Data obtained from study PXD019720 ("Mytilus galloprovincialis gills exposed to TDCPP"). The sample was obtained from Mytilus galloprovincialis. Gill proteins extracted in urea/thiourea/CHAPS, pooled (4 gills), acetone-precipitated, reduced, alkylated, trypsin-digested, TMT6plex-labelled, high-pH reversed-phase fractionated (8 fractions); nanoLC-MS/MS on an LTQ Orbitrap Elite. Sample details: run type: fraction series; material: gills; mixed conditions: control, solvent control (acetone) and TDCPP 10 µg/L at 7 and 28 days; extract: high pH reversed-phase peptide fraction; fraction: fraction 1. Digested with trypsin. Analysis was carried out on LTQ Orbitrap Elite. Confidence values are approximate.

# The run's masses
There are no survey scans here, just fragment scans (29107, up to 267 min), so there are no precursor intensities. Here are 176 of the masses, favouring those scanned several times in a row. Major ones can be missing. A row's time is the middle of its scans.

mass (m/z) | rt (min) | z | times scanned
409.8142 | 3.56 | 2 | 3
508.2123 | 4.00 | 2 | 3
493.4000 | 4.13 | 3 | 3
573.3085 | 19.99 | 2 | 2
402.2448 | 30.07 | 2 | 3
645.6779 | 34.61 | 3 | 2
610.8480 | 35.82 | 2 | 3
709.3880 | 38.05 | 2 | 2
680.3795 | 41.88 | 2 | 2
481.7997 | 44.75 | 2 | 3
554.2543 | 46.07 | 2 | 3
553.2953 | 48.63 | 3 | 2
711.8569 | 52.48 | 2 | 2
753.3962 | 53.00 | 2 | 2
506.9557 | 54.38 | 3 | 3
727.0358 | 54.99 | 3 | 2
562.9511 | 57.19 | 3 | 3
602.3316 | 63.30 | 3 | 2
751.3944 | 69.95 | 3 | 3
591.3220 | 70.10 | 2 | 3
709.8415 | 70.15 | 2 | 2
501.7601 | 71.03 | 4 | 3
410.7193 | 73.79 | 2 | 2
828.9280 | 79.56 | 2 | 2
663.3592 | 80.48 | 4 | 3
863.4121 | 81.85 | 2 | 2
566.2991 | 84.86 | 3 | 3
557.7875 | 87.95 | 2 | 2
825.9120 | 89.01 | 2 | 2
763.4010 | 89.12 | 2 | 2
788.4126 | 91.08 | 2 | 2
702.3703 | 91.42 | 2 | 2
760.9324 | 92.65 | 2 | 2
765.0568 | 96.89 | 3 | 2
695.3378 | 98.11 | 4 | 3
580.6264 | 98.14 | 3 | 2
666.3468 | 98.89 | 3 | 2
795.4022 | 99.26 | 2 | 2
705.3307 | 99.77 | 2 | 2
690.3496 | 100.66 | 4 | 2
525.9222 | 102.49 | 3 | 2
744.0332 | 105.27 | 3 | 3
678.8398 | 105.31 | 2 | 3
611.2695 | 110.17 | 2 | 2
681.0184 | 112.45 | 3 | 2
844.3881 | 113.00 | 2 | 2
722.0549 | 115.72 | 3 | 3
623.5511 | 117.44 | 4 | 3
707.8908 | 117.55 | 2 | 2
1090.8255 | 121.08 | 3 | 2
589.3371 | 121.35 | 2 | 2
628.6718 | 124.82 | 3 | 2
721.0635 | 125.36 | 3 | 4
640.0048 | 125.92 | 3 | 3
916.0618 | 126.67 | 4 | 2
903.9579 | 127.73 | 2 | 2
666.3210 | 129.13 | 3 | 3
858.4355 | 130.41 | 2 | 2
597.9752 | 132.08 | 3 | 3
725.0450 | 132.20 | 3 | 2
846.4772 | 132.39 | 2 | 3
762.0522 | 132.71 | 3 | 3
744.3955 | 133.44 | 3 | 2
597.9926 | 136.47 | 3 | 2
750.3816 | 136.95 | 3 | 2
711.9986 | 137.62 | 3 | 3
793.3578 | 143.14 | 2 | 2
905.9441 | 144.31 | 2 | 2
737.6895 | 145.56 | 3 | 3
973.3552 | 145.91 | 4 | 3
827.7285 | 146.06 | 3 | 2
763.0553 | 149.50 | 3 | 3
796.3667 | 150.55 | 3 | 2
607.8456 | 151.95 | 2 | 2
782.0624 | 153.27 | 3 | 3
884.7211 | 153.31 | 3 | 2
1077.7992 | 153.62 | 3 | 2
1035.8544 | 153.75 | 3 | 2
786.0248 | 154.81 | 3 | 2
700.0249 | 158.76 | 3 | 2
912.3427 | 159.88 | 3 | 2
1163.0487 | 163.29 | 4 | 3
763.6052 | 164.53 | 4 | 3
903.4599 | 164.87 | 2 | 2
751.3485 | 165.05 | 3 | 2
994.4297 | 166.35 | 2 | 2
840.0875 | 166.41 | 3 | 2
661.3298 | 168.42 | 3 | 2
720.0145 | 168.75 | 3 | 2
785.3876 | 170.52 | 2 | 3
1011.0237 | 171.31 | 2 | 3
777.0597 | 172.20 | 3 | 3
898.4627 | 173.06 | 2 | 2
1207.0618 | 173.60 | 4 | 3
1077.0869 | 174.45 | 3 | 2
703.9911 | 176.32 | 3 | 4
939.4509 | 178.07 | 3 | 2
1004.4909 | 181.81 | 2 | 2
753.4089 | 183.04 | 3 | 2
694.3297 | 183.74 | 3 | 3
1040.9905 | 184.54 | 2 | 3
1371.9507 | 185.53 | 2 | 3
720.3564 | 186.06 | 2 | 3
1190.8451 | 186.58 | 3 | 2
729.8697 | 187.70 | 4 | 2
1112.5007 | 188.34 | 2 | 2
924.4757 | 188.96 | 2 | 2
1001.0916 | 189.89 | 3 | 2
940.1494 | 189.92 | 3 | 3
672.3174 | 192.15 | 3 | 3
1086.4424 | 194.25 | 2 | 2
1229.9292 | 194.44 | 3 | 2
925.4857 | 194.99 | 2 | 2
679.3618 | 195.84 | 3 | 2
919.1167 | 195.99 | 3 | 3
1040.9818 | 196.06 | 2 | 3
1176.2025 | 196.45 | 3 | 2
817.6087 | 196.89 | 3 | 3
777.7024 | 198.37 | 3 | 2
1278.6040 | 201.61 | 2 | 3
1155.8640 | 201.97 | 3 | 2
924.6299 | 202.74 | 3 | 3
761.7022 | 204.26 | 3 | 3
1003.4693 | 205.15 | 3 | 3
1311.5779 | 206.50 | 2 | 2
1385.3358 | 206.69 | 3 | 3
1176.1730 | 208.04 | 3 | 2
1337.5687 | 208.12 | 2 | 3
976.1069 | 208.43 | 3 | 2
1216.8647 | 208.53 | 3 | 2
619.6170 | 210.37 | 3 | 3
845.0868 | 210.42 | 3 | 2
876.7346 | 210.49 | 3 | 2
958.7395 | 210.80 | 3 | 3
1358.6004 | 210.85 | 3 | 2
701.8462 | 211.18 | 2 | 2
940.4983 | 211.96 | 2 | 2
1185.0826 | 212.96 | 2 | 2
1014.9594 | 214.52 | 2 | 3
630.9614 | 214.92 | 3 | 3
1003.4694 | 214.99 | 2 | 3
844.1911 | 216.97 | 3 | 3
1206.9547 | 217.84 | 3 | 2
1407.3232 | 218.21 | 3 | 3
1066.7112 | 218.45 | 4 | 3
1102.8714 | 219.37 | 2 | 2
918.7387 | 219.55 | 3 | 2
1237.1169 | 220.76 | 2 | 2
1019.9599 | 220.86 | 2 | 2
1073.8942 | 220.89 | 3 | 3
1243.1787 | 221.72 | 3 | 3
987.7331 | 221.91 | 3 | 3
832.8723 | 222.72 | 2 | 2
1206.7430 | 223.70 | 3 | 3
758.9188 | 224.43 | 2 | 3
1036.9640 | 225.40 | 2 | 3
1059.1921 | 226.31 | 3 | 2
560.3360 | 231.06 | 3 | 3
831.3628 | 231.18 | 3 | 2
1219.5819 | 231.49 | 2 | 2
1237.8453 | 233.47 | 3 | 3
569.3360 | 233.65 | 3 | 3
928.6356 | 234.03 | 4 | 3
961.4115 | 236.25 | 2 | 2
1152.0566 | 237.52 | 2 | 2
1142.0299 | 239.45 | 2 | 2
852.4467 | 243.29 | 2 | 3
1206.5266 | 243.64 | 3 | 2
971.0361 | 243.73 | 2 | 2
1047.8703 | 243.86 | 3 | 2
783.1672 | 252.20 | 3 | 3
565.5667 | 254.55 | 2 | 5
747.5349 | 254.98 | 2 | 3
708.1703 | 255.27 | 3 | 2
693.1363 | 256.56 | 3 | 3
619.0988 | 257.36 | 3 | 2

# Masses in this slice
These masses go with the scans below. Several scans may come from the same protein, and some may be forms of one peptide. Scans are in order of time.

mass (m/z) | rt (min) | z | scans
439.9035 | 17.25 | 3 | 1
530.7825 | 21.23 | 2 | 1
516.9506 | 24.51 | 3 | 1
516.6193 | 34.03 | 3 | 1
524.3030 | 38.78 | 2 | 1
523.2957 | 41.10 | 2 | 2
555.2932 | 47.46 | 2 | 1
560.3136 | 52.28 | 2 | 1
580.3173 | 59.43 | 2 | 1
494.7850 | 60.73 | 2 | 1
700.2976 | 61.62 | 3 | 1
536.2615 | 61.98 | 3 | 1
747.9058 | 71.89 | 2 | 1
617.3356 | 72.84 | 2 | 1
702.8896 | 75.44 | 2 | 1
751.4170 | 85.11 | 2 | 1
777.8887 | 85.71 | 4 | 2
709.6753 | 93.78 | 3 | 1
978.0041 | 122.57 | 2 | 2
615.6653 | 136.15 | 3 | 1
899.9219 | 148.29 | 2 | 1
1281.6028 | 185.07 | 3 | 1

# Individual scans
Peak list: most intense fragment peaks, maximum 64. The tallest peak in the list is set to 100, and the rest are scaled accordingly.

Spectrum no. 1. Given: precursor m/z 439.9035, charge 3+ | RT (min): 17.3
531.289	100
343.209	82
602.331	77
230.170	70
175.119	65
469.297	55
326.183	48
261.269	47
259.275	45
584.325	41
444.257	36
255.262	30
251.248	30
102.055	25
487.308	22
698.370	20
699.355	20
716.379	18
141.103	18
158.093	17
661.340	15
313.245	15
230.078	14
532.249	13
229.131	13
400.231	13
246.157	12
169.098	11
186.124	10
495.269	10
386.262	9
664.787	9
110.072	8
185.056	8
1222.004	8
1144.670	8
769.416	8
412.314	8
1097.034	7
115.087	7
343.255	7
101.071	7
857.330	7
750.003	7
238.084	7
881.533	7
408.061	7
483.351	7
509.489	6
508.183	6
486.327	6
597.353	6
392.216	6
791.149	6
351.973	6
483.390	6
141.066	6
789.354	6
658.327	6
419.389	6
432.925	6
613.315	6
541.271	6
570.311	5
ID: EK[TMT6plex]DNASTPAR
Posterior probability: 99%
Other contenders: none found
Peak labels:
531.289	100 y5
343.209	82 y3
602.331	77 b3
230.170	70 cleaved tag
175.119	65 y1
469.297	55 b2-H2O
326.183	48 y3-NH3
261.269	47 none
259.275	45 none
584.325	41 b3-H2O
444.257	36 y4
255.262	30 none
251.248	30 none
102.055	25 a1
487.308	22 b2
698.370	20 b4-H2O
699.355	20 b4-NH3
716.379	18 b4
141.103	18 internal PA-CO
158.093	17 y1-NH3
661.340	15 none
313.245	15 none
230.078	14 internal DN
532.249	13 none
229.131	13 y2-NH3
400.231	13 none
246.157	12 y2
169.098	11 internal PA
186.124	10 none
495.269	10 none
386.262	9 none
664.787	9 none
110.072	8 none
185.056	8 none
1222.004	8 none
1144.670	8 none
769.416	8 none
412.314	8 none
1097.034	7 none
115.087	7 none
343.255	7 none
101.071	7 none
857.330	7 none
750.003	7 none
238.084	7 none
881.533	7 none
408.061	7 none
483.351	7 none
509.489	6 none
508.183	6 none
486.327	6 none
597.353	6 none
392.216	6 none
791.149	6 none
351.973	6 none
483.390	6 none
141.066	6 none
789.354	6 none
658.327	6 none
419.389	6 none
432.925	6 none
613.315	6 none
541.271	6 none
570.311	5 none

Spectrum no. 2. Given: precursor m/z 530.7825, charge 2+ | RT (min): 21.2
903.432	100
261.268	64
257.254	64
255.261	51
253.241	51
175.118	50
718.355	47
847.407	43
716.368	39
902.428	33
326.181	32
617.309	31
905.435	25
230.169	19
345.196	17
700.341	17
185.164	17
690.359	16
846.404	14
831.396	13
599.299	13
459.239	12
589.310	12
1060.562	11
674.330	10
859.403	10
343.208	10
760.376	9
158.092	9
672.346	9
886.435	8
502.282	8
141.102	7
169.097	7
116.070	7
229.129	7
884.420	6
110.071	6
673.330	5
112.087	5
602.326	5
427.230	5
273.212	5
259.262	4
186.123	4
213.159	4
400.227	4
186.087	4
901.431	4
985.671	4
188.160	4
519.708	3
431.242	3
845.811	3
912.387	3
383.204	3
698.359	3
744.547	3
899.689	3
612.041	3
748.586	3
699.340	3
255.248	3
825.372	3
Compared with scan 1, the neutral mass is about 257.14 Da lighter. Shared peaks include that scan's y1 and y3. Shifted by that mass: that scan's b3 to 345.20 (b1 here), b4 to 459.24 (b2 here).
ID: [TMT6plex]-DNASTPAR
Posterior probability: 95%
Other contenders: none found
Peak labels:
903.432	100 none
261.268	64 none
257.254	64 none
255.261	51 none
253.241	51 none
175.118	50 y1
718.355	47 b5
847.407	43 none
716.368	39 y7
902.428	33 none
326.181	32 y3-NH3
617.309	31 b4
905.435	25 none
230.169	19 cleaved tag
345.196	17 b1
700.341	17 b5-H2O
185.164	17 none
690.359	16 a5
846.404	14 none
831.396	13 none
599.299	13 b4-H2O
459.239	12 b2
589.310	12 a4
1060.562	11 p
674.330	10 none
859.403	10 none
343.208	10 y3
760.376	9 none
158.092	9 y1-NH3
672.346	9 none
886.435	8 none
502.282	8 a3
141.102	7 none
169.097	7 none
116.070	7 none
229.129	7 y2-NH3
884.420	6 none
110.071	6 none
673.330	5 none
112.087	5 immonium R-NH3
602.326	5 y6
427.230	5 y4-NH3
273.212	5 none
259.262	4 none
186.123	4 none
213.159	4 none
400.227	4 none
186.087	4 none
901.431	4 none
985.671	4 none
188.160	4 none
519.708	3 none
431.242	3 a2
845.811	3 none
912.387	3 none
383.204	3 none
698.359	3 y7-H2O
744.547	3 none
899.689	3 none
612.041	3 none
748.586	3 none
699.340	3 y7-NH3
255.248	3 none
825.372	3 none

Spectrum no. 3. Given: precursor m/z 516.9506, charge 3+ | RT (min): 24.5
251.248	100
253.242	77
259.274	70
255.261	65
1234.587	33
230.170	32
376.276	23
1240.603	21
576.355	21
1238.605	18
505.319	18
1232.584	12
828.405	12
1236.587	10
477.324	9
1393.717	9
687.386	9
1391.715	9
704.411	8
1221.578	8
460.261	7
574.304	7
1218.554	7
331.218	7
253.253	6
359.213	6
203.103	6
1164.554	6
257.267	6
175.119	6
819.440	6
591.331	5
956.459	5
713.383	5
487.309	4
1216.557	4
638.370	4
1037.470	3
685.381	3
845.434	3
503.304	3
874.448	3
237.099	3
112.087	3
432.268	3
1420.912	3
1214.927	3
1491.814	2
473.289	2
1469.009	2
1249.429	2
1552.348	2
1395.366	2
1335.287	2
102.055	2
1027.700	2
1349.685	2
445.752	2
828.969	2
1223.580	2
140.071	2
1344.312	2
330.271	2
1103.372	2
ID: [TMT6plex]-ETNRDQAEK[TMT6plex]
Posterior probability: 99%
Other contenders: none found
Peak labels:
251.248	100 none
253.242	77 none
259.274	70 none
255.261	65 none
1234.587	33 none
230.170	32 cleaved tag
376.276	23 y1
1240.603	21 none
576.355	21 y3
1238.605	18 none
505.319	18 y2
1232.584	12 none
828.405	12 b5-NH3
1236.587	10 none
477.324	9 none
1393.717	9 none
687.386	9 y4-NH3
1391.715	9 none
704.411	8 y4
1221.578	8 none
460.261	7 b2
574.304	7 b3
1218.554	7 none
331.218	7 a1
253.253	6 none
359.213	6 b1
203.103	6 none
1164.554	6 none
257.267	6 none
175.119	6 none
819.440	6 y5
591.331	5 none
956.459	5 b6-NH3
713.383	5 b4-NH3
487.309	4 y2-H2O
1216.557	4 none
638.370	4 none
1037.470	3 none
685.381	3 none
845.434	3 b5
503.304	3 none
874.448	3 none
237.099	3 none
112.087	3 immonium R-NH3
432.268	3 a2
1420.912	3 none
1214.927	3 none
1491.814	2 none
473.289	2 none
1469.009	2 none
1249.429	2 none
1552.348	2 none
1395.366	2 none
1335.287	2 none
102.055	2 immonium E
1027.700	2 none
1349.685	2 none
445.752	2 none
828.969	2 none
1223.580	2 none
140.071	2 none
1344.312	2 none
330.271	2 none
1103.372	2 none

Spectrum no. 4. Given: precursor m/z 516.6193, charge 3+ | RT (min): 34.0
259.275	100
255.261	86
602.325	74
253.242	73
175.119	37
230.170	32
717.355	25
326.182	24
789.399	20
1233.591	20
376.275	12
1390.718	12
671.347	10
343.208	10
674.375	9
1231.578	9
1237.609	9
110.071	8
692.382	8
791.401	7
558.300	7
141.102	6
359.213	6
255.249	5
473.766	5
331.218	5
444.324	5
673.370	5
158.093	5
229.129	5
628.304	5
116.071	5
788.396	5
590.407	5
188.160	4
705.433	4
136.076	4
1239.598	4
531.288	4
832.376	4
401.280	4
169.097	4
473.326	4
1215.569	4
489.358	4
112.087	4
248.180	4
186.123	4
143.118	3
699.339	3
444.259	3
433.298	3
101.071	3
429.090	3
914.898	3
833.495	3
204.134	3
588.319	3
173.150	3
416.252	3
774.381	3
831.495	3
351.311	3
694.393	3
Relative to scan 1, this peptide measures about 230.15 Da heavier. Recurring here: that scan's y1, y3, y4 and y5.
ID: [TMT6plex]-EK[TMT6plex]DN[Deamidated]ASTPAR
Posterior probability: 99%
Other contenders: none found
Peak labels:
259.275	100 none
255.261	86 none
602.325	74 y6
253.242	73 none
175.119	37 y1
230.170	32 cleaved tag
717.355	25 y7
326.182	24 y3-NH3
789.399	20 none
1233.591	20 none
376.275	12 none
1390.718	12 none
671.347	10 none
343.208	10 y3
674.375	9 none
1231.578	9 none
1237.609	9 none
110.071	8 none
692.382	8 none
791.401	7 none
558.300	7 none
141.102	6 none
359.213	6 b1
255.249	5 none
473.766	5 b4++
331.218	5 a1
444.324	5 none
673.370	5 none
158.093	5 y1-NH3
229.129	5 y2-NH3
628.304	5 none
116.071	5 none
788.396	5 none
590.407	5 none
188.160	4 none
705.433	4 none
136.076	4 none
1239.598	4 none
531.288	4 y5
832.376	4 y8
401.280	4 none
169.097	4 none
473.326	4 none
1215.569	4 none
489.358	4 none
112.087	4 immonium R-NH3
248.180	4 none
186.123	4 none
143.118	3 none
699.339	3 y7-H2O
444.259	3 y4
433.298	3 none
101.071	3 none
429.090	3 none
914.898	3 none
833.495	3 none
204.134	3 none
588.319	3 internal K[TMT6plex]DN[Deamidated]
173.150	3 none
416.252	3 b3++
774.381	3 none
831.495	3 b3
351.311	3 none
694.393	3 none

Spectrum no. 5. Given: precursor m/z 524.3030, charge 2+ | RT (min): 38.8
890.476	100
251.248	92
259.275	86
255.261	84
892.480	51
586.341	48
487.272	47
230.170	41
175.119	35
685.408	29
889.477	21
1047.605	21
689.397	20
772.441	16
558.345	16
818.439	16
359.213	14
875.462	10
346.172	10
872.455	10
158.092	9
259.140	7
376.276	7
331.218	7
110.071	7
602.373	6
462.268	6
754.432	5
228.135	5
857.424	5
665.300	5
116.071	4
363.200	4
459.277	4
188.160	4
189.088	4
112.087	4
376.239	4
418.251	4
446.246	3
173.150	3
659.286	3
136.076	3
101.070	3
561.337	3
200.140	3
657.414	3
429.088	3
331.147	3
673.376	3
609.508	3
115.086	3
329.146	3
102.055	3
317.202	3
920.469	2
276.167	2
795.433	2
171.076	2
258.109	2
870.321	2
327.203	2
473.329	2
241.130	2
ID: [TMT6plex]-EQVVSTR
Posterior probability: 99%
Other contenders: none found
Peak labels:
890.476	100 none
251.248	92 none
259.275	86 none
255.261	84 none
892.480	51 none
586.341	48 b3
487.272	47 b2
230.170	41 cleaved tag
175.119	35 y1
685.408	29 b4
889.477	21 none
1047.605	21 p
689.397	20 y6
772.441	16 b5
558.345	16 a3
818.439	16 none
359.213	14 b1
875.462	10 none
346.172	10 y3-NH3
872.455	10 none
158.092	9 y1-NH3
259.140	7 y2-NH3
376.276	7 none
331.218	7 a1
110.071	7 none
602.373	6 none
462.268	6 y4
754.432	5 b5-H2O
228.135	5 none
857.424	5 none
665.300	5 none
116.071	4 none
363.200	4 y3
459.277	4 a2
188.160	4 none
189.088	4 none
112.087	4 immonium R-NH3
376.239	4 none
418.251	4 none
446.246	3 none
173.150	3 none
659.286	3 none
136.076	3 none
101.070	3 immonium Q
561.337	3 y5
200.140	3 none
657.414	3 a4
429.088	3 none
331.147	3 none
673.376	3 none
609.508	3 none
115.086	3 none
329.146	3 none
102.055	3 immonium E
317.202	3 none
920.469	2 none
276.167	2 y2
795.433	2 none
171.076	2 none
258.109	2 none
870.321	2 none
327.203	2 internal QVV
473.329	2 none
241.130	2 none

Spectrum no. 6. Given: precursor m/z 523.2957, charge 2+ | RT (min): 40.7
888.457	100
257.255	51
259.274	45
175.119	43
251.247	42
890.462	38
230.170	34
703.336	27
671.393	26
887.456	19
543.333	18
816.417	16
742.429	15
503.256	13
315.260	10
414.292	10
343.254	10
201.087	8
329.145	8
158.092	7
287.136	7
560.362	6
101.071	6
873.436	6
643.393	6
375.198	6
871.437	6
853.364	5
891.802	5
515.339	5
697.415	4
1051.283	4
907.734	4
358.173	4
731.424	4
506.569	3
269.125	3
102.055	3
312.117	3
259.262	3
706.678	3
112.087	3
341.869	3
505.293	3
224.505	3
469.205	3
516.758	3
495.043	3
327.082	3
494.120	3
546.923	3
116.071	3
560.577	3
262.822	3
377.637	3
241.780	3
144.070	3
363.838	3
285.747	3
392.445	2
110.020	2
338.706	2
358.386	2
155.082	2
ID: [TMT6plex]-LAEQAER
Posterior probability: 50%
Other contenders: [TMT6plex]-IAEQAER 50%
Leucine and isoleucine cannot be told apart here.
Peak labels under the best match:
888.457	100 none
257.255	51 none
259.274	45 none
175.119	43 y1
251.247	42 none
890.462	38 none
230.170	34 cleaved tag
703.336	27 y6
671.393	26 b4
887.456	19 none
543.333	18 b3
816.417	16 none
742.429	15 b5
503.256	13 y4
315.260	10 a1
414.292	10 b2
343.254	10 b1
201.087	8 none
329.145	8 internal AEQ
158.092	7 y1-NH3
287.136	7 y2-NH3
560.362	6 none
101.071	6 immonium Q
873.436	6 none
643.393	6 a4
375.198	6 y3
871.437	6 none
853.364	5 none
891.802	5 none
515.339	5 a3
697.415	4 none
1051.283	4 none
907.734	4 none
358.173	4 y3-NH3
731.424	4 none
506.569	3 none
269.125	3 none
102.055	3 immonium E
312.117	3 none
259.262	3 none
706.678	3 none
112.087	3 immonium R-NH3
341.869	3 none
505.293	3 none
224.505	3 none
469.205	3 none
516.758	3 none
495.043	3 none
327.082	3 none
494.120	3 none
546.923	3 none
116.071	3 none
560.577	3 none
262.822	3 none
377.637	3 none
241.780	3 none
144.070	3 none
363.838	3 none
285.747	3 none
392.445	2 none
110.020	2 none
338.706	2 none
358.386	2 none
155.082	2 none

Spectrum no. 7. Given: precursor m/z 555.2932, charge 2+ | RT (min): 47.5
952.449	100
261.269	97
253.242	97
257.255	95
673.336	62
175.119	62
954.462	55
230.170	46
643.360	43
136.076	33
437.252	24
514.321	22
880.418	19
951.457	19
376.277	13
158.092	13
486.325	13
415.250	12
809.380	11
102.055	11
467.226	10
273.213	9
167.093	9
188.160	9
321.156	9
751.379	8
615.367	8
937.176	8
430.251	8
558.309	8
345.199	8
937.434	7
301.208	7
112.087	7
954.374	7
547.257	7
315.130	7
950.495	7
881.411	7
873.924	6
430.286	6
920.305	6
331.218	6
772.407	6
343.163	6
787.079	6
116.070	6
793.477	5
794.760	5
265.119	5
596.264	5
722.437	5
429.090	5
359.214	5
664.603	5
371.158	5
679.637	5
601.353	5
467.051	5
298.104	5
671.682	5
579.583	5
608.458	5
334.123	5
ID: [TMT6plex]-EAQDVYR
Posterior probability: 65%
Other contenders: none found
Peak labels:
952.449	100 none
261.269	97 none
253.242	97 none
257.255	95 none
673.336	62 b4
175.119	62 y1
954.462	55 none
230.170	46 cleaved tag
643.360	43 none
136.076	33 immonium Y
437.252	24 y3
514.321	22 none
880.418	19 none
951.457	19 none
376.277	13 none
158.092	13 y1-NH3
486.325	13 none
415.250	12 none
809.380	11 none
102.055	11 immonium E
467.226	10 none
273.213	9 none
167.093	9 none
188.160	9 none
321.156	9 y2-NH3
751.379	8 y6
615.367	8 none
937.176	8 none
430.251	8 b2
558.309	8 b3
345.199	8 none
937.434	7 none
301.208	7 none
112.087	7 immonium R-NH3
954.374	7 none
547.257	7 none
315.130	7 internal AQD
950.495	7 none
881.411	7 none
873.924	6 none
430.286	6 none
920.305	6 none
331.218	6 a1
772.407	6 b5
343.163	6 internal QDV
787.079	6 none
116.070	6 none
793.477	5 none
794.760	5 none
265.119	5 none
596.264	5 none
722.437	5 none
429.090	5 none
359.214	5 b1
664.603	5 none
371.158	5 none
679.637	5 none
601.353	5 none
467.051	5 none
298.104	5 none
671.682	5 none
579.583	5 none
608.458	5 none
334.123	5 none

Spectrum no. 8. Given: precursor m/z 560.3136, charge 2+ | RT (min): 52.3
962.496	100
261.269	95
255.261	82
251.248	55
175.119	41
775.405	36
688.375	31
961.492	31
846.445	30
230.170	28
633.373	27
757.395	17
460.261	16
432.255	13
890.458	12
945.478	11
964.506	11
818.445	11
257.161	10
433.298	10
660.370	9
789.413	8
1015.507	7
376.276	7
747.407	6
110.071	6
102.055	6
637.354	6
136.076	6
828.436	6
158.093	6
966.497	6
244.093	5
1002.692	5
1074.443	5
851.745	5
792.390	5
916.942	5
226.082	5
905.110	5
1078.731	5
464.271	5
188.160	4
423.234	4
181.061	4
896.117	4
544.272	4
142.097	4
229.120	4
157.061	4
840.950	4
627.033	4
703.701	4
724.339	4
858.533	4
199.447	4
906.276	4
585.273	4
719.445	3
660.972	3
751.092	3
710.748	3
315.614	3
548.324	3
ID: [TMT6plex]-TEVESAVR
Posterior probability: 98%
Other contenders: none found
Peak labels:
962.496	100 none
261.269	95 none
255.261	82 none
251.248	55 none
175.119	41 y1
775.405	36 b5
688.375	31 b4
961.492	31 none
846.445	30 b6
230.170	28 cleaved tag
633.373	27 none
757.395	17 b5-H2O
460.261	16 b2
432.255	13 y4
890.458	12 none
945.478	11 none
964.506	11 none
818.445	11 a6
257.161	10 y2-NH3
433.298	10 none
660.370	9 y6
789.413	8 y7
1015.507	7 none
376.276	7 none
747.407	6 a5
110.071	6 none
102.055	6 immonium E
637.354	6 none
136.076	6 none
828.436	6 b6-H2O
158.093	6 y1-NH3
966.497	6 none
244.093	5 none
1002.692	5 none
1074.443	5 none
851.745	5 none
792.390	5 none
916.942	5 none
226.082	5 none
905.110	5 none
1078.731	5 none
464.271	5 none
188.160	4 none
423.234	4 none
181.061	4 none
896.117	4 none
544.272	4 y5-NH3
142.097	4 none
229.120	4 none
157.061	4 none
840.950	4 none
627.033	4 none
703.701	4 none
724.339	4 none
858.533	4 none
199.447	4 none
906.276	4 none
585.273	4 none
719.445	3 none
660.972	3 none
751.092	3 none
710.748	3 none
315.614	3 none
548.324	3 none

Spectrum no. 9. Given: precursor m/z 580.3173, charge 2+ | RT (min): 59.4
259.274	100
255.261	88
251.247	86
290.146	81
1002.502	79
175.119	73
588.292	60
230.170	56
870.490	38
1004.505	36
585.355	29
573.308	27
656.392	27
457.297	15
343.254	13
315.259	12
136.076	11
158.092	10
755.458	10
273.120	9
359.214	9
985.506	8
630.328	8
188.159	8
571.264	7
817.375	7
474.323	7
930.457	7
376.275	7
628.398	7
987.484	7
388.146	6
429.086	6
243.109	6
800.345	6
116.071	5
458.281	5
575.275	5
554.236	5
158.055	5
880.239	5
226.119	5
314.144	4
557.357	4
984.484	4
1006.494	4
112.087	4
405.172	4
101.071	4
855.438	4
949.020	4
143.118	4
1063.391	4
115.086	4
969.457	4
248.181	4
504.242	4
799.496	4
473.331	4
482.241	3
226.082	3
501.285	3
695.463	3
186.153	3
ID: [TMT6plex]-LNQAVDDR
Posterior probability: 99%
Other contenders: none found
Peak labels:
259.274	100 none
255.261	88 none
251.247	86 none
290.146	81 y2
1002.502	79 none
175.119	73 y1
588.292	60 none
230.170	56 cleaved tag
870.490	38 b6
1004.505	36 none
585.355	29 b3
573.308	27 none
656.392	27 b4
457.297	15 b2
343.254	13 b1
315.259	12 a1
136.076	11 none
158.092	10 y1-NH3
755.458	10 b5
273.120	9 y2-NH3
359.214	9 none
985.506	8 b7
630.328	8 none
188.159	8 none
571.264	7 none
817.375	7 y7
474.323	7 none
930.457	7 none
376.275	7 none
628.398	7 a4
987.484	7 none
388.146	6 y3-NH3
429.086	6 none
243.109	6 none
800.345	6 y7-NH3
116.071	5 none
458.281	5 none
575.275	5 y5
554.236	5 none
158.055	5 none
880.239	5 none
226.119	5 none
314.144	4 internal NQA
557.357	4 a3
984.484	4 none
1006.494	4 none
112.087	4 immonium R-NH3
405.172	4 y3
101.071	4 immonium Q
855.438	4 none
949.020	4 none
143.118	4 none
1063.391	4 none
115.086	4 none
969.457	4 none
248.181	4 none
504.242	4 y4
799.496	4 none
473.331	4 none
482.241	3 none
226.082	3 none
501.285	3 none
695.463	3 none
186.153	3 none

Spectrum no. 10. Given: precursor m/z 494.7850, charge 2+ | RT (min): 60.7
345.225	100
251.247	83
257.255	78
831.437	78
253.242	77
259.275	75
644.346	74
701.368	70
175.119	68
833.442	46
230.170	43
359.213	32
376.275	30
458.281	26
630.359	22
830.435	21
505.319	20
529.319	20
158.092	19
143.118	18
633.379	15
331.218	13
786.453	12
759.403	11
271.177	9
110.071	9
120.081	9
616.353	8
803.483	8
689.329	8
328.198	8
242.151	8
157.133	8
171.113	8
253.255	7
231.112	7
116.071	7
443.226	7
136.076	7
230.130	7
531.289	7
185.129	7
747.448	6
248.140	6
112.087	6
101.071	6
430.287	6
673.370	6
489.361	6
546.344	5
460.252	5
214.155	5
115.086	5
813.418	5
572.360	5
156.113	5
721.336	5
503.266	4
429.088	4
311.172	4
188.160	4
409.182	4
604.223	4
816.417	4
ID: [TMT6plex]-EVADGLR
Posterior probability: 98%
Other contenders: none found
Peak labels:
345.225	100 y3
251.247	83 none
257.255	78 none
831.437	78 none
253.242	77 none
259.275	75 none
644.346	74 b4
701.368	70 b5
175.119	68 y1
833.442	46 none
230.170	43 cleaved tag
359.213	32 b1
376.275	30 none
458.281	26 b2
630.359	22 y6
830.435	21 none
505.319	20 none
529.319	20 b3
158.092	19 y1-NH3
143.118	18 none
633.379	15 none
331.218	13 a1
786.453	12 none
759.403	11 none
271.177	9 y2-NH3
110.071	9 none
120.081	9 none
616.353	8 a4
803.483	8 none
689.329	8 none
328.198	8 y3-NH3
242.151	8 none
157.133	8 none
171.113	8 none
253.255	7 none
231.112	7 none
116.071	7 none
443.226	7 y4-NH3
136.076	7 none
230.130	7 none
531.289	7 y5
185.129	7 none
747.448	6 none
248.140	6 none
112.087	6 immonium R-NH3
101.071	6 none
430.287	6 a2
673.370	6 a5
489.361	6 none
546.344	5 none
460.252	5 y4
214.155	5 none
115.086	5 none
813.418	5 none
572.360	5 none
156.113	5 none
721.336	5 none
503.266	4 none
429.088	4 none
311.172	4 none
188.160	4 none
409.182	4 none
604.223	4 none
816.417	4 none

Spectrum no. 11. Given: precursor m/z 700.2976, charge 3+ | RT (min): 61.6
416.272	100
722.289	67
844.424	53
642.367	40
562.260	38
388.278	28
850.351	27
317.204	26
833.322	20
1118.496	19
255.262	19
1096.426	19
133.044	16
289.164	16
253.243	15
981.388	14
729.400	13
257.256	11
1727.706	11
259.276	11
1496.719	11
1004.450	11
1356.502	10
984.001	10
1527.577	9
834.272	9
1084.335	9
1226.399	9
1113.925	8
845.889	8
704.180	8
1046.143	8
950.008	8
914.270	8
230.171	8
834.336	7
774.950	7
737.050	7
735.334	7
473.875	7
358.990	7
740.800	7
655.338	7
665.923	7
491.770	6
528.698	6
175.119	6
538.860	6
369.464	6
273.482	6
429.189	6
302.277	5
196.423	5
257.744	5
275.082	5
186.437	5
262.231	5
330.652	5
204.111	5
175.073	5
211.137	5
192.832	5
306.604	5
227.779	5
ID: [TMT6plex]-SVPESDC[Carbamidomethyl]NMQC[Carbamidomethyl]SGENR
Posterior probability: 99%
Other contenders: none found
Peak labels:
416.272	100 b2
722.289	67 y6
844.424	53 b6
642.367	40 b4
562.260	38 y5
388.278	28 a2
850.351	27 y7
317.204	26 b1
833.322	20 y7-NH3
1118.496	19 b8
255.262	19 none
1096.426	19 none
133.044	16 immonium C(cam)
289.164	16 y2
253.243	15 none
981.388	14 y8
729.400	13 b5
257.256	11 none
1727.706	11 none
259.276	11 none
1496.719	11 none
1004.450	11 b7
1356.502	10 none
984.001	10 none
1527.577	9 none
834.272	9 none
1084.335	9 none
1226.399	9 none
1113.925	8 none
845.889	8 none
704.180	8 none
1046.143	8 none
950.008	8 none
914.270	8 none
230.171	8 cleaved tag
834.336	7 none
774.950	7 none
737.050	7 none
735.334	7 none
473.875	7 none
358.990	7 none
740.800	7 none
655.338	7 none
665.923	7 none
491.770	6 none
528.698	6 none
175.119	6 y1
538.860	6 none
369.464	6 none
273.482	6 none
429.189	6 none
302.277	5 none
196.423	5 none
257.744	5 none
275.082	5 internal C[Carbamidomethyl]N
186.437	5 none
262.231	5 none
330.652	5 none
204.111	5 none
175.073	5 none
211.137	5 none
192.832	5 none
306.604	5 none
227.779	5 none

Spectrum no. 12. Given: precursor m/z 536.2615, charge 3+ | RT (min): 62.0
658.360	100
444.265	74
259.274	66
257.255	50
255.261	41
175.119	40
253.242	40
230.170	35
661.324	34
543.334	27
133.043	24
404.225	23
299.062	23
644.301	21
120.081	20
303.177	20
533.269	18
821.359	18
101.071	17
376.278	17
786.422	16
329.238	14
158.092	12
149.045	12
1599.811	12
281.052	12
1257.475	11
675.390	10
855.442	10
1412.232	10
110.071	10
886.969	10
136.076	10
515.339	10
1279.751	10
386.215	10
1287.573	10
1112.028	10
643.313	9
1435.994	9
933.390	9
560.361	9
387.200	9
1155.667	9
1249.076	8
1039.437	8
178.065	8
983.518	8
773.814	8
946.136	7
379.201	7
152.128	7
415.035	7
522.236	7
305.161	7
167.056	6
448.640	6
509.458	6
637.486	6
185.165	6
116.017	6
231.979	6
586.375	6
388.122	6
ID: [TMT6plex]-VDVDQC[Carbamidomethyl]QETGAR
Posterior probability: 99%
Other contenders: none found
Peak labels:
658.360	100 b4
444.265	74 b2
259.274	66 none
257.255	50 none
255.261	41 none
175.119	40 y1
253.242	40 none
230.170	35 cleaved tag
661.324	34 y6
543.334	27 b3
133.043	24 immonium C(cam)
404.225	23 y4
299.062	23 none
644.301	21 y6-NH3
120.081	20 none
303.177	20 y3
533.269	18 y5
821.359	18 y7
101.071	17 immonium Q
376.278	17 none
786.422	16 b5
329.238	14 b1
158.092	12 y1-NH3
149.045	12 none
1599.811	12 none
281.052	12 none
1257.475	11 none
675.390	10 none
855.442	10 none
1412.232	10 none
110.071	10 none
886.969	10 none
136.076	10 none
515.339	10 a3
1279.751	10 none
386.215	10 y4-H2O
1287.573	10 b9-NH3
1112.028	10 none
643.313	9 y6-H2O
1435.994	9 none
933.390	9 none
560.361	9 none
387.200	9 y4-NH3
1155.667	9 none
1249.076	8 none
1039.437	8 none
178.065	8 none
983.518	8 none
773.814	8 none
946.136	7 none
379.201	7 none
152.128	7 none
415.035	7 none
522.236	7 none
305.161	7 none
167.056	6 none
448.640	6 none
509.458	6 none
637.486	6 none
185.165	6 none
116.017	6 none
231.979	6 none
586.375	6 none
388.122	6 none

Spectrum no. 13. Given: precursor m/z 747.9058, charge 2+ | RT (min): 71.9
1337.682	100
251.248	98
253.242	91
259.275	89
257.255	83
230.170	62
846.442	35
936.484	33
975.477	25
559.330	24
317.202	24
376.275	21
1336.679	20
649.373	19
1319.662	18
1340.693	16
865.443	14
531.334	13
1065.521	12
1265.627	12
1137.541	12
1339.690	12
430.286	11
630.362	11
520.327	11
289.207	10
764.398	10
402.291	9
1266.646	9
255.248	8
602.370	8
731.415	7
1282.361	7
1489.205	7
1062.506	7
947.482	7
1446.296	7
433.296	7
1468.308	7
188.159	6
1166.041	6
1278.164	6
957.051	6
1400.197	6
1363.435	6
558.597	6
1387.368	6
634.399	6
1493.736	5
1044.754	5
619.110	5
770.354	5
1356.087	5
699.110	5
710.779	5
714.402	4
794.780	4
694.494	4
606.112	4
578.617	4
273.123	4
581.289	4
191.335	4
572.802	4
ID: [TMT6plex]-SLEATDESGK[TMT6plex]
Posterior probability: 99%
Other contenders: none found
Peak labels:
1337.682	100 none
251.248	98 none
253.242	91 none
259.275	89 none
257.255	83 none
230.170	62 cleaved tag
846.442	35 b6
936.484	33 y7
975.477	25 b7
559.330	24 b3
317.202	24 b1
376.275	21 y1
1336.679	20 none
649.373	19 y4
1319.662	18 none
1340.693	16 none
865.443	14 y6
531.334	13 a3
1065.521	12 y8
1265.627	12 none
1137.541	12 none
1339.690	12 none
430.286	11 b2
630.362	11 b4
520.327	11 y3
289.207	10 a1
764.398	10 y5
402.291	9 a2
1266.646	9 none
255.248	8 none
602.370	8 a4
731.415	7 b5
1282.361	7 none
1489.205	7 none
1062.506	7 b8
947.482	7 a7
1446.296	7 none
433.296	7 y2
1468.308	7 none
188.159	6 none
1166.041	6 none
1278.164	6 none
957.051	6 none
1400.197	6 none
1363.435	6 none
558.597	6 none
1387.368	6 none
634.399	6 none
1493.736	5 none
1044.754	5 none
619.110	5 none
770.354	5 none
1356.087	5 none
699.110	5 none
710.779	5 none
714.402	4 none
794.780	4 none
694.494	4 none
606.112	4 none
578.617	4 none
273.123	4 none
581.289	4 y9-NH3++
191.335	4 none
572.802	4 none

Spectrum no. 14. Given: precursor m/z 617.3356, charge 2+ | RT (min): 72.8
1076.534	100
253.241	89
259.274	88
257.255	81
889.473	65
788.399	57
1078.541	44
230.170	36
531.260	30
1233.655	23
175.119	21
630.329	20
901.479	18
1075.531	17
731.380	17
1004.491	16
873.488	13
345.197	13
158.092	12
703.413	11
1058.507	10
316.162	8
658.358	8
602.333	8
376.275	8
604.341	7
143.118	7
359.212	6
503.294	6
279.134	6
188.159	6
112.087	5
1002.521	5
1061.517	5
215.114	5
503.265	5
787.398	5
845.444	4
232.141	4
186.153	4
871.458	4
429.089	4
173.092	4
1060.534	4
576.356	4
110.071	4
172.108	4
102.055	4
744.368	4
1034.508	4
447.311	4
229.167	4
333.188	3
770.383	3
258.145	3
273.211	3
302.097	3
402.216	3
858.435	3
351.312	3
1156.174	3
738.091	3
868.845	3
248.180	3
ID: [TMT6plex]-DGEVTGLTGR
Posterior probability: 99%
Other contenders: none found
Peak labels:
1076.534	100 none
253.241	89 none
259.274	88 none
257.255	81 none
889.473	65 y9
788.399	57 b6
1078.541	44 none
230.170	36 cleaved tag
531.260	30 b3
1233.655	23 p
175.119	21 y1
630.329	20 b4
901.479	18 b7
1075.531	17 none
731.380	17 b5
1004.491	16 none
873.488	13 a7
345.197	13 b1
158.092	12 y1-NH3
703.413	11 y7
1058.507	10 none
316.162	8 y3-NH3
658.358	8 none
602.333	8 a4
376.275	8 none
604.341	7 y6
143.118	7 none
359.212	6 none
503.294	6 y5
279.134	6 none
188.159	6 none
112.087	5 immonium R-NH3
1002.521	5 b8
1061.517	5 none
215.114	5 y2-NH3
503.265	5 a3
787.398	5 none
845.444	4 none
232.141	4 y2
186.153	4 none
871.458	4 y9-H2O
429.089	4 none
173.092	4 none
1060.534	4 none
576.356	4 none
110.071	4 none
172.108	4 none
102.055	4 immonium E
744.368	4 none
1034.508	4 none
447.311	4 none
229.167	4 none
333.188	3 y3
770.383	3 b6-H2O
258.145	3 internal VTG
273.211	3 none
302.097	3 none
402.216	3 b2
858.435	3 none
351.312	3 none
1156.174	3 none
738.091	3 none
868.845	3 none
248.180	3 none

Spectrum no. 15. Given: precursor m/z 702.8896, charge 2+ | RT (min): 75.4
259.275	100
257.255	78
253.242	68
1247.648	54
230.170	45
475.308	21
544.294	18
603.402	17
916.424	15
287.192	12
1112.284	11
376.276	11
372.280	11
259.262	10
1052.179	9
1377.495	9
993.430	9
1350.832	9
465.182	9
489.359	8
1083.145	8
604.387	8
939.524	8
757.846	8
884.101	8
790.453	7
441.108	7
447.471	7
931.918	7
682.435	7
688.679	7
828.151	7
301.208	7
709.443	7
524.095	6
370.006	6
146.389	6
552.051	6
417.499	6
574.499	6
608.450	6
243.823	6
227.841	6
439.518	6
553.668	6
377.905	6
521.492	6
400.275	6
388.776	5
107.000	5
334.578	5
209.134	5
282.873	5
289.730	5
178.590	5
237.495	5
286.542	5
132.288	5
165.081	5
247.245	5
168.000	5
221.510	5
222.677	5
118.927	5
ID: [TMT6plex]-AQDAADDIK[TMT6plex]
Posterior probability: 80%
Other contenders: none found
Peak labels:
259.275	100 none
257.255	78 none
253.242	68 none
1247.648	54 none
230.170	45 cleaved tag
475.308	21 none
544.294	18 b3
603.402	17 none
916.424	15 b7
287.192	12 none
1112.284	11 none
376.276	11 y1
372.280	11 none
259.262	10 none
1052.179	9 none
1377.495	9 none
993.430	9 none
1350.832	9 none
465.182	9 none
489.359	8 y2
1083.145	8 none
604.387	8 y3
939.524	8 none
757.846	8 none
884.101	8 none
790.453	7 y5
441.108	7 none
447.471	7 none
931.918	7 none
682.435	7 none
688.679	7 none
828.151	7 none
301.208	7 b1
709.443	7 none
524.095	6 none
370.006	6 none
146.389	6 none
552.051	6 none
417.499	6 none
574.499	6 none
608.450	6 none
243.823	6 none
227.841	6 none
439.518	6 none
553.668	6 none
377.905	6 none
521.492	6 none
400.275	6 none
388.776	5 none
107.000	5 none
334.578	5 none
209.134	5 none
282.873	5 none
289.730	5 none
178.590	5 none
237.495	5 none
286.542	5 none
132.288	5 none
165.081	5 none
247.245	5 none
168.000	5 none
221.510	5 none
222.677	5 none
118.927	5 none

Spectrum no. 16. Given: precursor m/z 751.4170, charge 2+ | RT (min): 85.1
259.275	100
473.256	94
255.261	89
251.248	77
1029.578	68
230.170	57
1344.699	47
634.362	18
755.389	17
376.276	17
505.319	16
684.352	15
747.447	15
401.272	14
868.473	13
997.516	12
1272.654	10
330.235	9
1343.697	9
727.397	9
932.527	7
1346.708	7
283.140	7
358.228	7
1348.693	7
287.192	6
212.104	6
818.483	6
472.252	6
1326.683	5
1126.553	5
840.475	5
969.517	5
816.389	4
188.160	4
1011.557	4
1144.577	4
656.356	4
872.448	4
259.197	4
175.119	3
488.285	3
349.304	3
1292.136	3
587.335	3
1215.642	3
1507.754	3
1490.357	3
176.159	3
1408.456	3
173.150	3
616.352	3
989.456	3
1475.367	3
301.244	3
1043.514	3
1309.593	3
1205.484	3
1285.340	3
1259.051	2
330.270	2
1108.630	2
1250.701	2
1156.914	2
ID: [TMT6plex]-GADPNALEEK[TMT6plex]
Posterior probability: 99%
Other contenders: none found
Peak labels:
259.275	100 none
473.256	94 b3
255.261	89 none
251.248	77 none
1029.578	68 y7
230.170	57 cleaved tag
1344.699	47 none
634.362	18 y3
755.389	17 b6
376.276	17 y1
505.319	16 y2
684.352	15 b5
747.447	15 y4
401.272	14 none
868.473	13 b7
997.516	12 b8
1272.654	10 none
330.235	9 a2
1343.697	9 none
727.397	9 a6
932.527	7 y6
1346.708	7 none
283.140	7 internal PNA
358.228	7 b2
1348.693	7 none
287.192	6 b1
212.104	6 none
818.483	6 y5
472.252	6 none
1326.683	5 none
1126.553	5 b9
840.475	5 a7
969.517	5 a8
816.389	4 none
188.160	4 none
1011.557	4 none
1144.577	4 none
656.356	4 a5
872.448	4 none
259.197	4 a1
175.119	3 none
488.285	3 none
349.304	3 none
1292.136	3 none
587.335	3 none
1215.642	3 y9
1507.754	3 none
1490.357	3 none
176.159	3 none
1408.456	3 none
173.150	3 none
616.352	3 y3-H2O
989.456	3 none
1475.367	3 none
301.244	3 none
1043.514	3 none
1309.593	3 none
1205.484	3 none
1285.340	3 none
1259.051	2 none
330.270	2 none
1108.630	2 none
1250.701	2 none
1156.914	2 none

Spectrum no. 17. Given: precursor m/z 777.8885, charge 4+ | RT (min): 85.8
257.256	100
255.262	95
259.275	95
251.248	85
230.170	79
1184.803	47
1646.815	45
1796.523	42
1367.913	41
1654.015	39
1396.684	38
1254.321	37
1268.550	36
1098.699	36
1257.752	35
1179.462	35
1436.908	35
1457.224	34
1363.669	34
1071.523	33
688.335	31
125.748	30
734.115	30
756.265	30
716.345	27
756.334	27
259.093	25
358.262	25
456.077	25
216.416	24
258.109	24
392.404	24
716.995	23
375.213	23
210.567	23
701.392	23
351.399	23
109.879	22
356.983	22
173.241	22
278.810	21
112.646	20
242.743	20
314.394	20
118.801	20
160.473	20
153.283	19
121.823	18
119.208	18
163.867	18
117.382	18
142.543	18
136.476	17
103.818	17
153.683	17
ID: unknown

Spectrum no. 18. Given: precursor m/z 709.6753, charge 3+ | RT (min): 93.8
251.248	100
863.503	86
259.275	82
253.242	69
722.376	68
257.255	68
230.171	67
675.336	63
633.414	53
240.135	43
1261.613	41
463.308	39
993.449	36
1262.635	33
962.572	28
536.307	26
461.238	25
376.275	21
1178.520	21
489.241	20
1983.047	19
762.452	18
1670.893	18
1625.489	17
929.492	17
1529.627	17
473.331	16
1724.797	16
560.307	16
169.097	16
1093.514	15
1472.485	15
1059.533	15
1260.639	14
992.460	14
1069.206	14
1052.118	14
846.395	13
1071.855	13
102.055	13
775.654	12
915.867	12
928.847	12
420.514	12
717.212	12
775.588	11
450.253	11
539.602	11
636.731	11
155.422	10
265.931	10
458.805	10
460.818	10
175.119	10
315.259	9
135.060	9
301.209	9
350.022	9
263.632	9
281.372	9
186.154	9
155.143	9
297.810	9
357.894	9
ID: [TMT6plex]-AC[Carbamidomethyl]VDTSEEGNLGEC[Carbamidomethyl]K[TMT6plex]
Posterior probability: 99%
Other contenders: none found
Peak labels:
251.248	100 none
863.503	86 none
259.275	82 none
253.242	69 none
722.376	68 y4
257.255	68 none
230.171	67 cleaved tag
675.336	63 b4
633.414	53 none
240.135	43 none
1261.613	41 none
463.308	39 none
993.449	36 none
1262.635	33 none
962.572	28 none
536.307	26 y2
461.238	25 b2
376.275	21 y1
1178.520	21 b9
489.241	20 none
1983.047	19 none
762.452	18 none
1670.893	18 none
1625.489	17 none
929.492	17 none
1529.627	17 none
473.331	16 none
1724.797	16 none
560.307	16 b3
169.097	16 none
1093.514	15 none
1472.485	15 none
1059.533	15 none
1260.639	14 none
992.460	14 b7
1069.206	14 none
1052.118	14 none
846.395	13 none
1071.855	13 none
102.055	13 immonium E
775.654	12 none
915.867	12 none
928.847	12 none
420.514	12 none
717.212	12 none
775.588	11 none
450.253	11 none
539.602	11 none
636.731	11 none
155.422	10 none
265.931	10 none
458.805	10 none
460.818	10 none
175.119	10 none
315.259	9 none
135.060	9 none
301.209	9 b1
350.022	9 none
263.632	9 none
281.372	9 none
186.154	9 none
155.143	9 none
297.810	9 none
357.894	9 none

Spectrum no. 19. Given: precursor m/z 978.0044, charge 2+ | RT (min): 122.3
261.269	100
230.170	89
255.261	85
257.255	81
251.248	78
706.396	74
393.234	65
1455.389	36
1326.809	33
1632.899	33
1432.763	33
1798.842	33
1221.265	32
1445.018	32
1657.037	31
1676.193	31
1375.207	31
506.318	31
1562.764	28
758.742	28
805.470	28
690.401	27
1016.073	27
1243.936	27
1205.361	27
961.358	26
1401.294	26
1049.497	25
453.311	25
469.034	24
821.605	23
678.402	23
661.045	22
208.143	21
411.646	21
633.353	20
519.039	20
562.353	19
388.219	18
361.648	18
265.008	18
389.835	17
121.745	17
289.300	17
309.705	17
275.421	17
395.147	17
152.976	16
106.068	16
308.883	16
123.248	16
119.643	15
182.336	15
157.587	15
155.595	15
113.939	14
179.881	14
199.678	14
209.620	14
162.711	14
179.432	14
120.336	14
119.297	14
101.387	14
ID: [TMT6plex]-YLAEVTDEDGAEGK[TMT6plex]
Posterior probability: 90%
Other contenders: none found
Peak labels:
261.269	100 none
230.170	89 cleaved tag
255.261	85 none
257.255	81 none
251.248	78 none
706.396	74 b4
393.234	65 b1
1455.389	36 none
1326.809	33 none
1632.899	33 none
1432.763	33 none
1798.842	33 none
1221.265	32 none
1445.018	32 none
1657.037	31 none
1676.193	31 none
1375.207	31 none
506.318	31 b2
1562.764	28 y13
758.742	28 none
805.470	28 b5
690.401	27 y5
1016.073	27 none
1243.936	27 none
1205.361	27 none
961.358	26 none
1401.294	26 none
1049.497	25 y8
453.311	25 none
469.034	24 none
821.605	23 none
678.402	23 a4
661.045	22 none
208.143	21 none
411.646	21 none
633.353	20 none
519.039	20 none
562.353	19 none
388.219	18 none
361.648	18 none
265.008	18 none
389.835	17 none
121.745	17 none
289.300	17 none
309.705	17 none
275.421	17 none
395.147	17 none
152.976	16 none
106.068	16 none
308.883	16 none
123.248	16 none
119.643	15 none
182.336	15 none
157.587	15 none
155.595	15 none
113.939	14 none
179.881	14 none
199.678	14 none
209.620	14 none
162.711	14 none
179.432	14 none
120.336	14 none
119.297	14 none
101.387	14 none

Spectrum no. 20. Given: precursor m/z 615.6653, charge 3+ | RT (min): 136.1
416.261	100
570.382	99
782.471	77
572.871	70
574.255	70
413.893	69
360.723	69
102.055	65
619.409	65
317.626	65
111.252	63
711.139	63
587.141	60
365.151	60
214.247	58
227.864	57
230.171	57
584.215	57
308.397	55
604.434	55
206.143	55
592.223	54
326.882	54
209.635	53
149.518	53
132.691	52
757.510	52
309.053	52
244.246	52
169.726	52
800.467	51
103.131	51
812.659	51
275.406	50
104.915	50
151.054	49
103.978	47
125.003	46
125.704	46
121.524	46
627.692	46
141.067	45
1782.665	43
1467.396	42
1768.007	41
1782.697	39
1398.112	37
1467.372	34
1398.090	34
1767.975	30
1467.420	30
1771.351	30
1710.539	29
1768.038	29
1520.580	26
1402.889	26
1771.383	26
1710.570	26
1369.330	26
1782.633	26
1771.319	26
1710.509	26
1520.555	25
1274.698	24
ID: unassigned

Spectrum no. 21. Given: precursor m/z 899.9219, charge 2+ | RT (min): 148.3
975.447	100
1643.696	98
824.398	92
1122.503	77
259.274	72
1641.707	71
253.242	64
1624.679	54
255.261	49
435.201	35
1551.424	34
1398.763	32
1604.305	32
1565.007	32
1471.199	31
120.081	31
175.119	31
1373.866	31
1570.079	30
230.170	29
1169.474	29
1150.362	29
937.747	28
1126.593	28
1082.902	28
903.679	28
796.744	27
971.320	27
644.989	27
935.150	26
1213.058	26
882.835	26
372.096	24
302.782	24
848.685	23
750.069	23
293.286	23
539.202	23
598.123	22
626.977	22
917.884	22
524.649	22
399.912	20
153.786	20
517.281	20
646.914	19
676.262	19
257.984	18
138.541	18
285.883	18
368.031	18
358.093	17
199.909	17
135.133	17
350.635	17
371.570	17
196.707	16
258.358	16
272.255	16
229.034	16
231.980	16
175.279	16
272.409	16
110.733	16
ID: [TMT6plex]-GTELDDDFIEMER
Posterior probability: 99%
Other contenders: none found
Peak labels:
975.447	100 b7
1643.696	98 none
824.398	92 y6
1122.503	77 b8
259.274	72 none
1641.707	71 none
253.242	64 none
1624.679	54 none
255.261	49 none
435.201	35 y3
1551.424	34 none
1398.763	32 none
1604.305	32 none
1565.007	32 none
1471.199	31 none
120.081	31 immonium F
175.119	31 y1
1373.866	31 none
1570.079	30 none
230.170	29 cleaved tag
1169.474	29 y9
1150.362	29 none
937.747	28 none
1126.593	28 none
1082.902	28 none
903.679	28 none
796.744	27 none
971.320	27 none
644.989	27 none
935.150	26 none
1213.058	26 none
882.835	26 none
372.096	24 none
302.782	24 none
848.685	23 none
750.069	23 none
293.286	23 none
539.202	23 none
598.123	22 none
626.977	22 none
917.884	22 none
524.649	22 none
399.912	20 none
153.786	20 none
517.281	20 b3
646.914	19 none
676.262	19 none
257.984	18 none
138.541	18 none
285.883	18 none
368.031	18 none
358.093	17 none
199.909	17 none
135.133	17 none
350.635	17 none
371.570	17 none
196.707	16 none
258.358	16 none
272.255	16 none
229.034	16 none
231.980	16 none
175.279	16 none
272.409	16 none
110.733	16 none

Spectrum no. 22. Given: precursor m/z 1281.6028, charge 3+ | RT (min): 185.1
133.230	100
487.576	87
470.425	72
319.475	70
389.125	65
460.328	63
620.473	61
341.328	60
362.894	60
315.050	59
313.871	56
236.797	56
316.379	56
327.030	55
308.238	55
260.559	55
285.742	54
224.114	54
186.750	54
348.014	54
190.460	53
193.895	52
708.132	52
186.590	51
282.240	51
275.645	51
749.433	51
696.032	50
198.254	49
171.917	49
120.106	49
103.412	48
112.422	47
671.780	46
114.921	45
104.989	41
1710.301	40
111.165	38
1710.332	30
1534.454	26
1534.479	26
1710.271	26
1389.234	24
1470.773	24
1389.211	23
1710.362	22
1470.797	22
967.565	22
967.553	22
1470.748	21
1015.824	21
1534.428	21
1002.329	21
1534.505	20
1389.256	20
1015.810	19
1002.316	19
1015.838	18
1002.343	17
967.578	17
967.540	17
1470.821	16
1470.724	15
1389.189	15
ID: no peptide assigned

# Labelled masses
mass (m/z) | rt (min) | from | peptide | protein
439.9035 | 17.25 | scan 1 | EK[TMT6plex]DNASTPAR | Nucleolin (A0A8B6EPX2)
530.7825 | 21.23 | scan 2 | [TMT6plex]-DNASTPAR | Nucleolin (A0A8B6EPX2)
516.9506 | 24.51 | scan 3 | [TMT6plex]-ETNRDQAEK[TMT6plex] | KY-like immunoglobulin-like domain-containing protein (A0A8B6E6F7)
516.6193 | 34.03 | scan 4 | [TMT6plex]-EK[TMT6plex]DN[Deamidated]ASTPAR | Nucleolin (A0A8B6EPX2)
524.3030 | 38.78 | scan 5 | [TMT6plex]-EQVVSTR | KY-like immunoglobulin-like domain-containing protein (A0A8B6E6F7)
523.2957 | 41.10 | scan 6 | [TMT6plex]-LAEQAER (I or L uncertain) | 14-3-3 protein epsilon (A0A8B6HIS2)
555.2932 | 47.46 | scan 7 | [TMT6plex]-EAQDVYR (uncertain) | KY-like immunoglobulin-like domain-containing protein (A0A8B6E6F7), if the peptide is right
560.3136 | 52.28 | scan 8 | [TMT6plex]-TEVESAVR | VWFA domain-containing protein (A0A8B6F364)
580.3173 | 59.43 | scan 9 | [TMT6plex]-LNQAVDDR | a variant or close relative of KY-like immunoglobulin-like domain-containing protein (A0A8B6E6F7)
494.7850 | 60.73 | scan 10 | [TMT6plex]-EVADGLR | EF-hand domain-containing protein (A0A8B6G050)
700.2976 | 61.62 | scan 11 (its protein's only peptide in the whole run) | [TMT6plex]-SVPESDC[Carbamidomethyl]NMQC[Carbamidomethyl]SGENR | WSC domain-containing protein (A0A8B6C6K0) (rests on one peptide)
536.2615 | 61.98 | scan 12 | [TMT6plex]-VDVDQC[Carbamidomethyl]QETGAR | Thioredoxin-like protein 1 (A0A8B6BNP8)
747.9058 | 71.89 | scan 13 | [TMT6plex]-SLEATDESGK[TMT6plex] | EF-hand domain-containing protein (A0A8B6G050)
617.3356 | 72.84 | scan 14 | [TMT6plex]-DGEVTGLTGR | Tripeptidyl-peptidase 2 (A0A8B6H8W7)
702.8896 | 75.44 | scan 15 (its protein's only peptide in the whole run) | [TMT6plex]-AQDAADDIK[TMT6plex] (uncertain) | Retinol dehydrogenase 12 (A0A8B6HF02), if the peptide is right (rests on one peptide)
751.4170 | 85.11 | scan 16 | [TMT6plex]-GADPNALEEK[TMT6plex] | Thioredoxin-like protein 1 (A0A8B6BNP8)
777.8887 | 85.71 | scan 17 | unknown | -
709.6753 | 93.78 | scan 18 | [TMT6plex]-AC[Carbamidomethyl]VDTSEEGNLGEC[Carbamidomethyl]K[TMT6plex] | Tripeptidyl-peptidase 2 (A0A8B6H8W7)
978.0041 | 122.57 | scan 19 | [TMT6plex]-YLAEVTDEDGAEGK[TMT6plex] | 14-3-3 protein epsilon (A0A8B6HIS2)
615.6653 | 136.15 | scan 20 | unknown | -
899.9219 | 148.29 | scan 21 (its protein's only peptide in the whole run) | [TMT6plex]-GTELDDDFIEMER | Endophilin-A (A0A8B6HC05) (rests on one peptide)
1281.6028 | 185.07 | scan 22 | unknown | -

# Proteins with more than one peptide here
- Scans 1, 2 and 4: 2 peptides of Nucleolin (MGAL_10B047439, A0A8B6EPX2). These scans cover residues 307-316 of its 569 residues.
- Scans 3, 5 and 9: 3 peptides of KY-like immunoglobulin-like domain-containing protein (MGAL_10B000226, A0A8B6E6F7) or of its close relatives. Scan 7 may belong here too.
- Scans 6 and 19: 2 peptides of 14-3-3 protein epsilon (MGAL_10B065428, A0A8B6HIS2). These scans cover residues 19-25 and 140-153 of its 260 residues.
- Scans 10 and 13: 2 peptides of EF-hand domain-containing protein (MGAL_10B057495, A0A8B6G050). These scans cover residues 186-192 and 283-292 of its 777 residues.
- Scans 12 and 16: 2 peptides of Thioredoxin-like protein 1 (MGAL_10B070038, A0A8B6BNP8). These scans cover residues 58-69 and 92-101 of its 287 residues.
- Scans 14 and 18: 2 peptides of Tripeptidyl-peptidase 2 (MGAL_10B047648, A0A8B6H8W7). These scans cover residues 85-94 and 207-221 of its 1266 residues.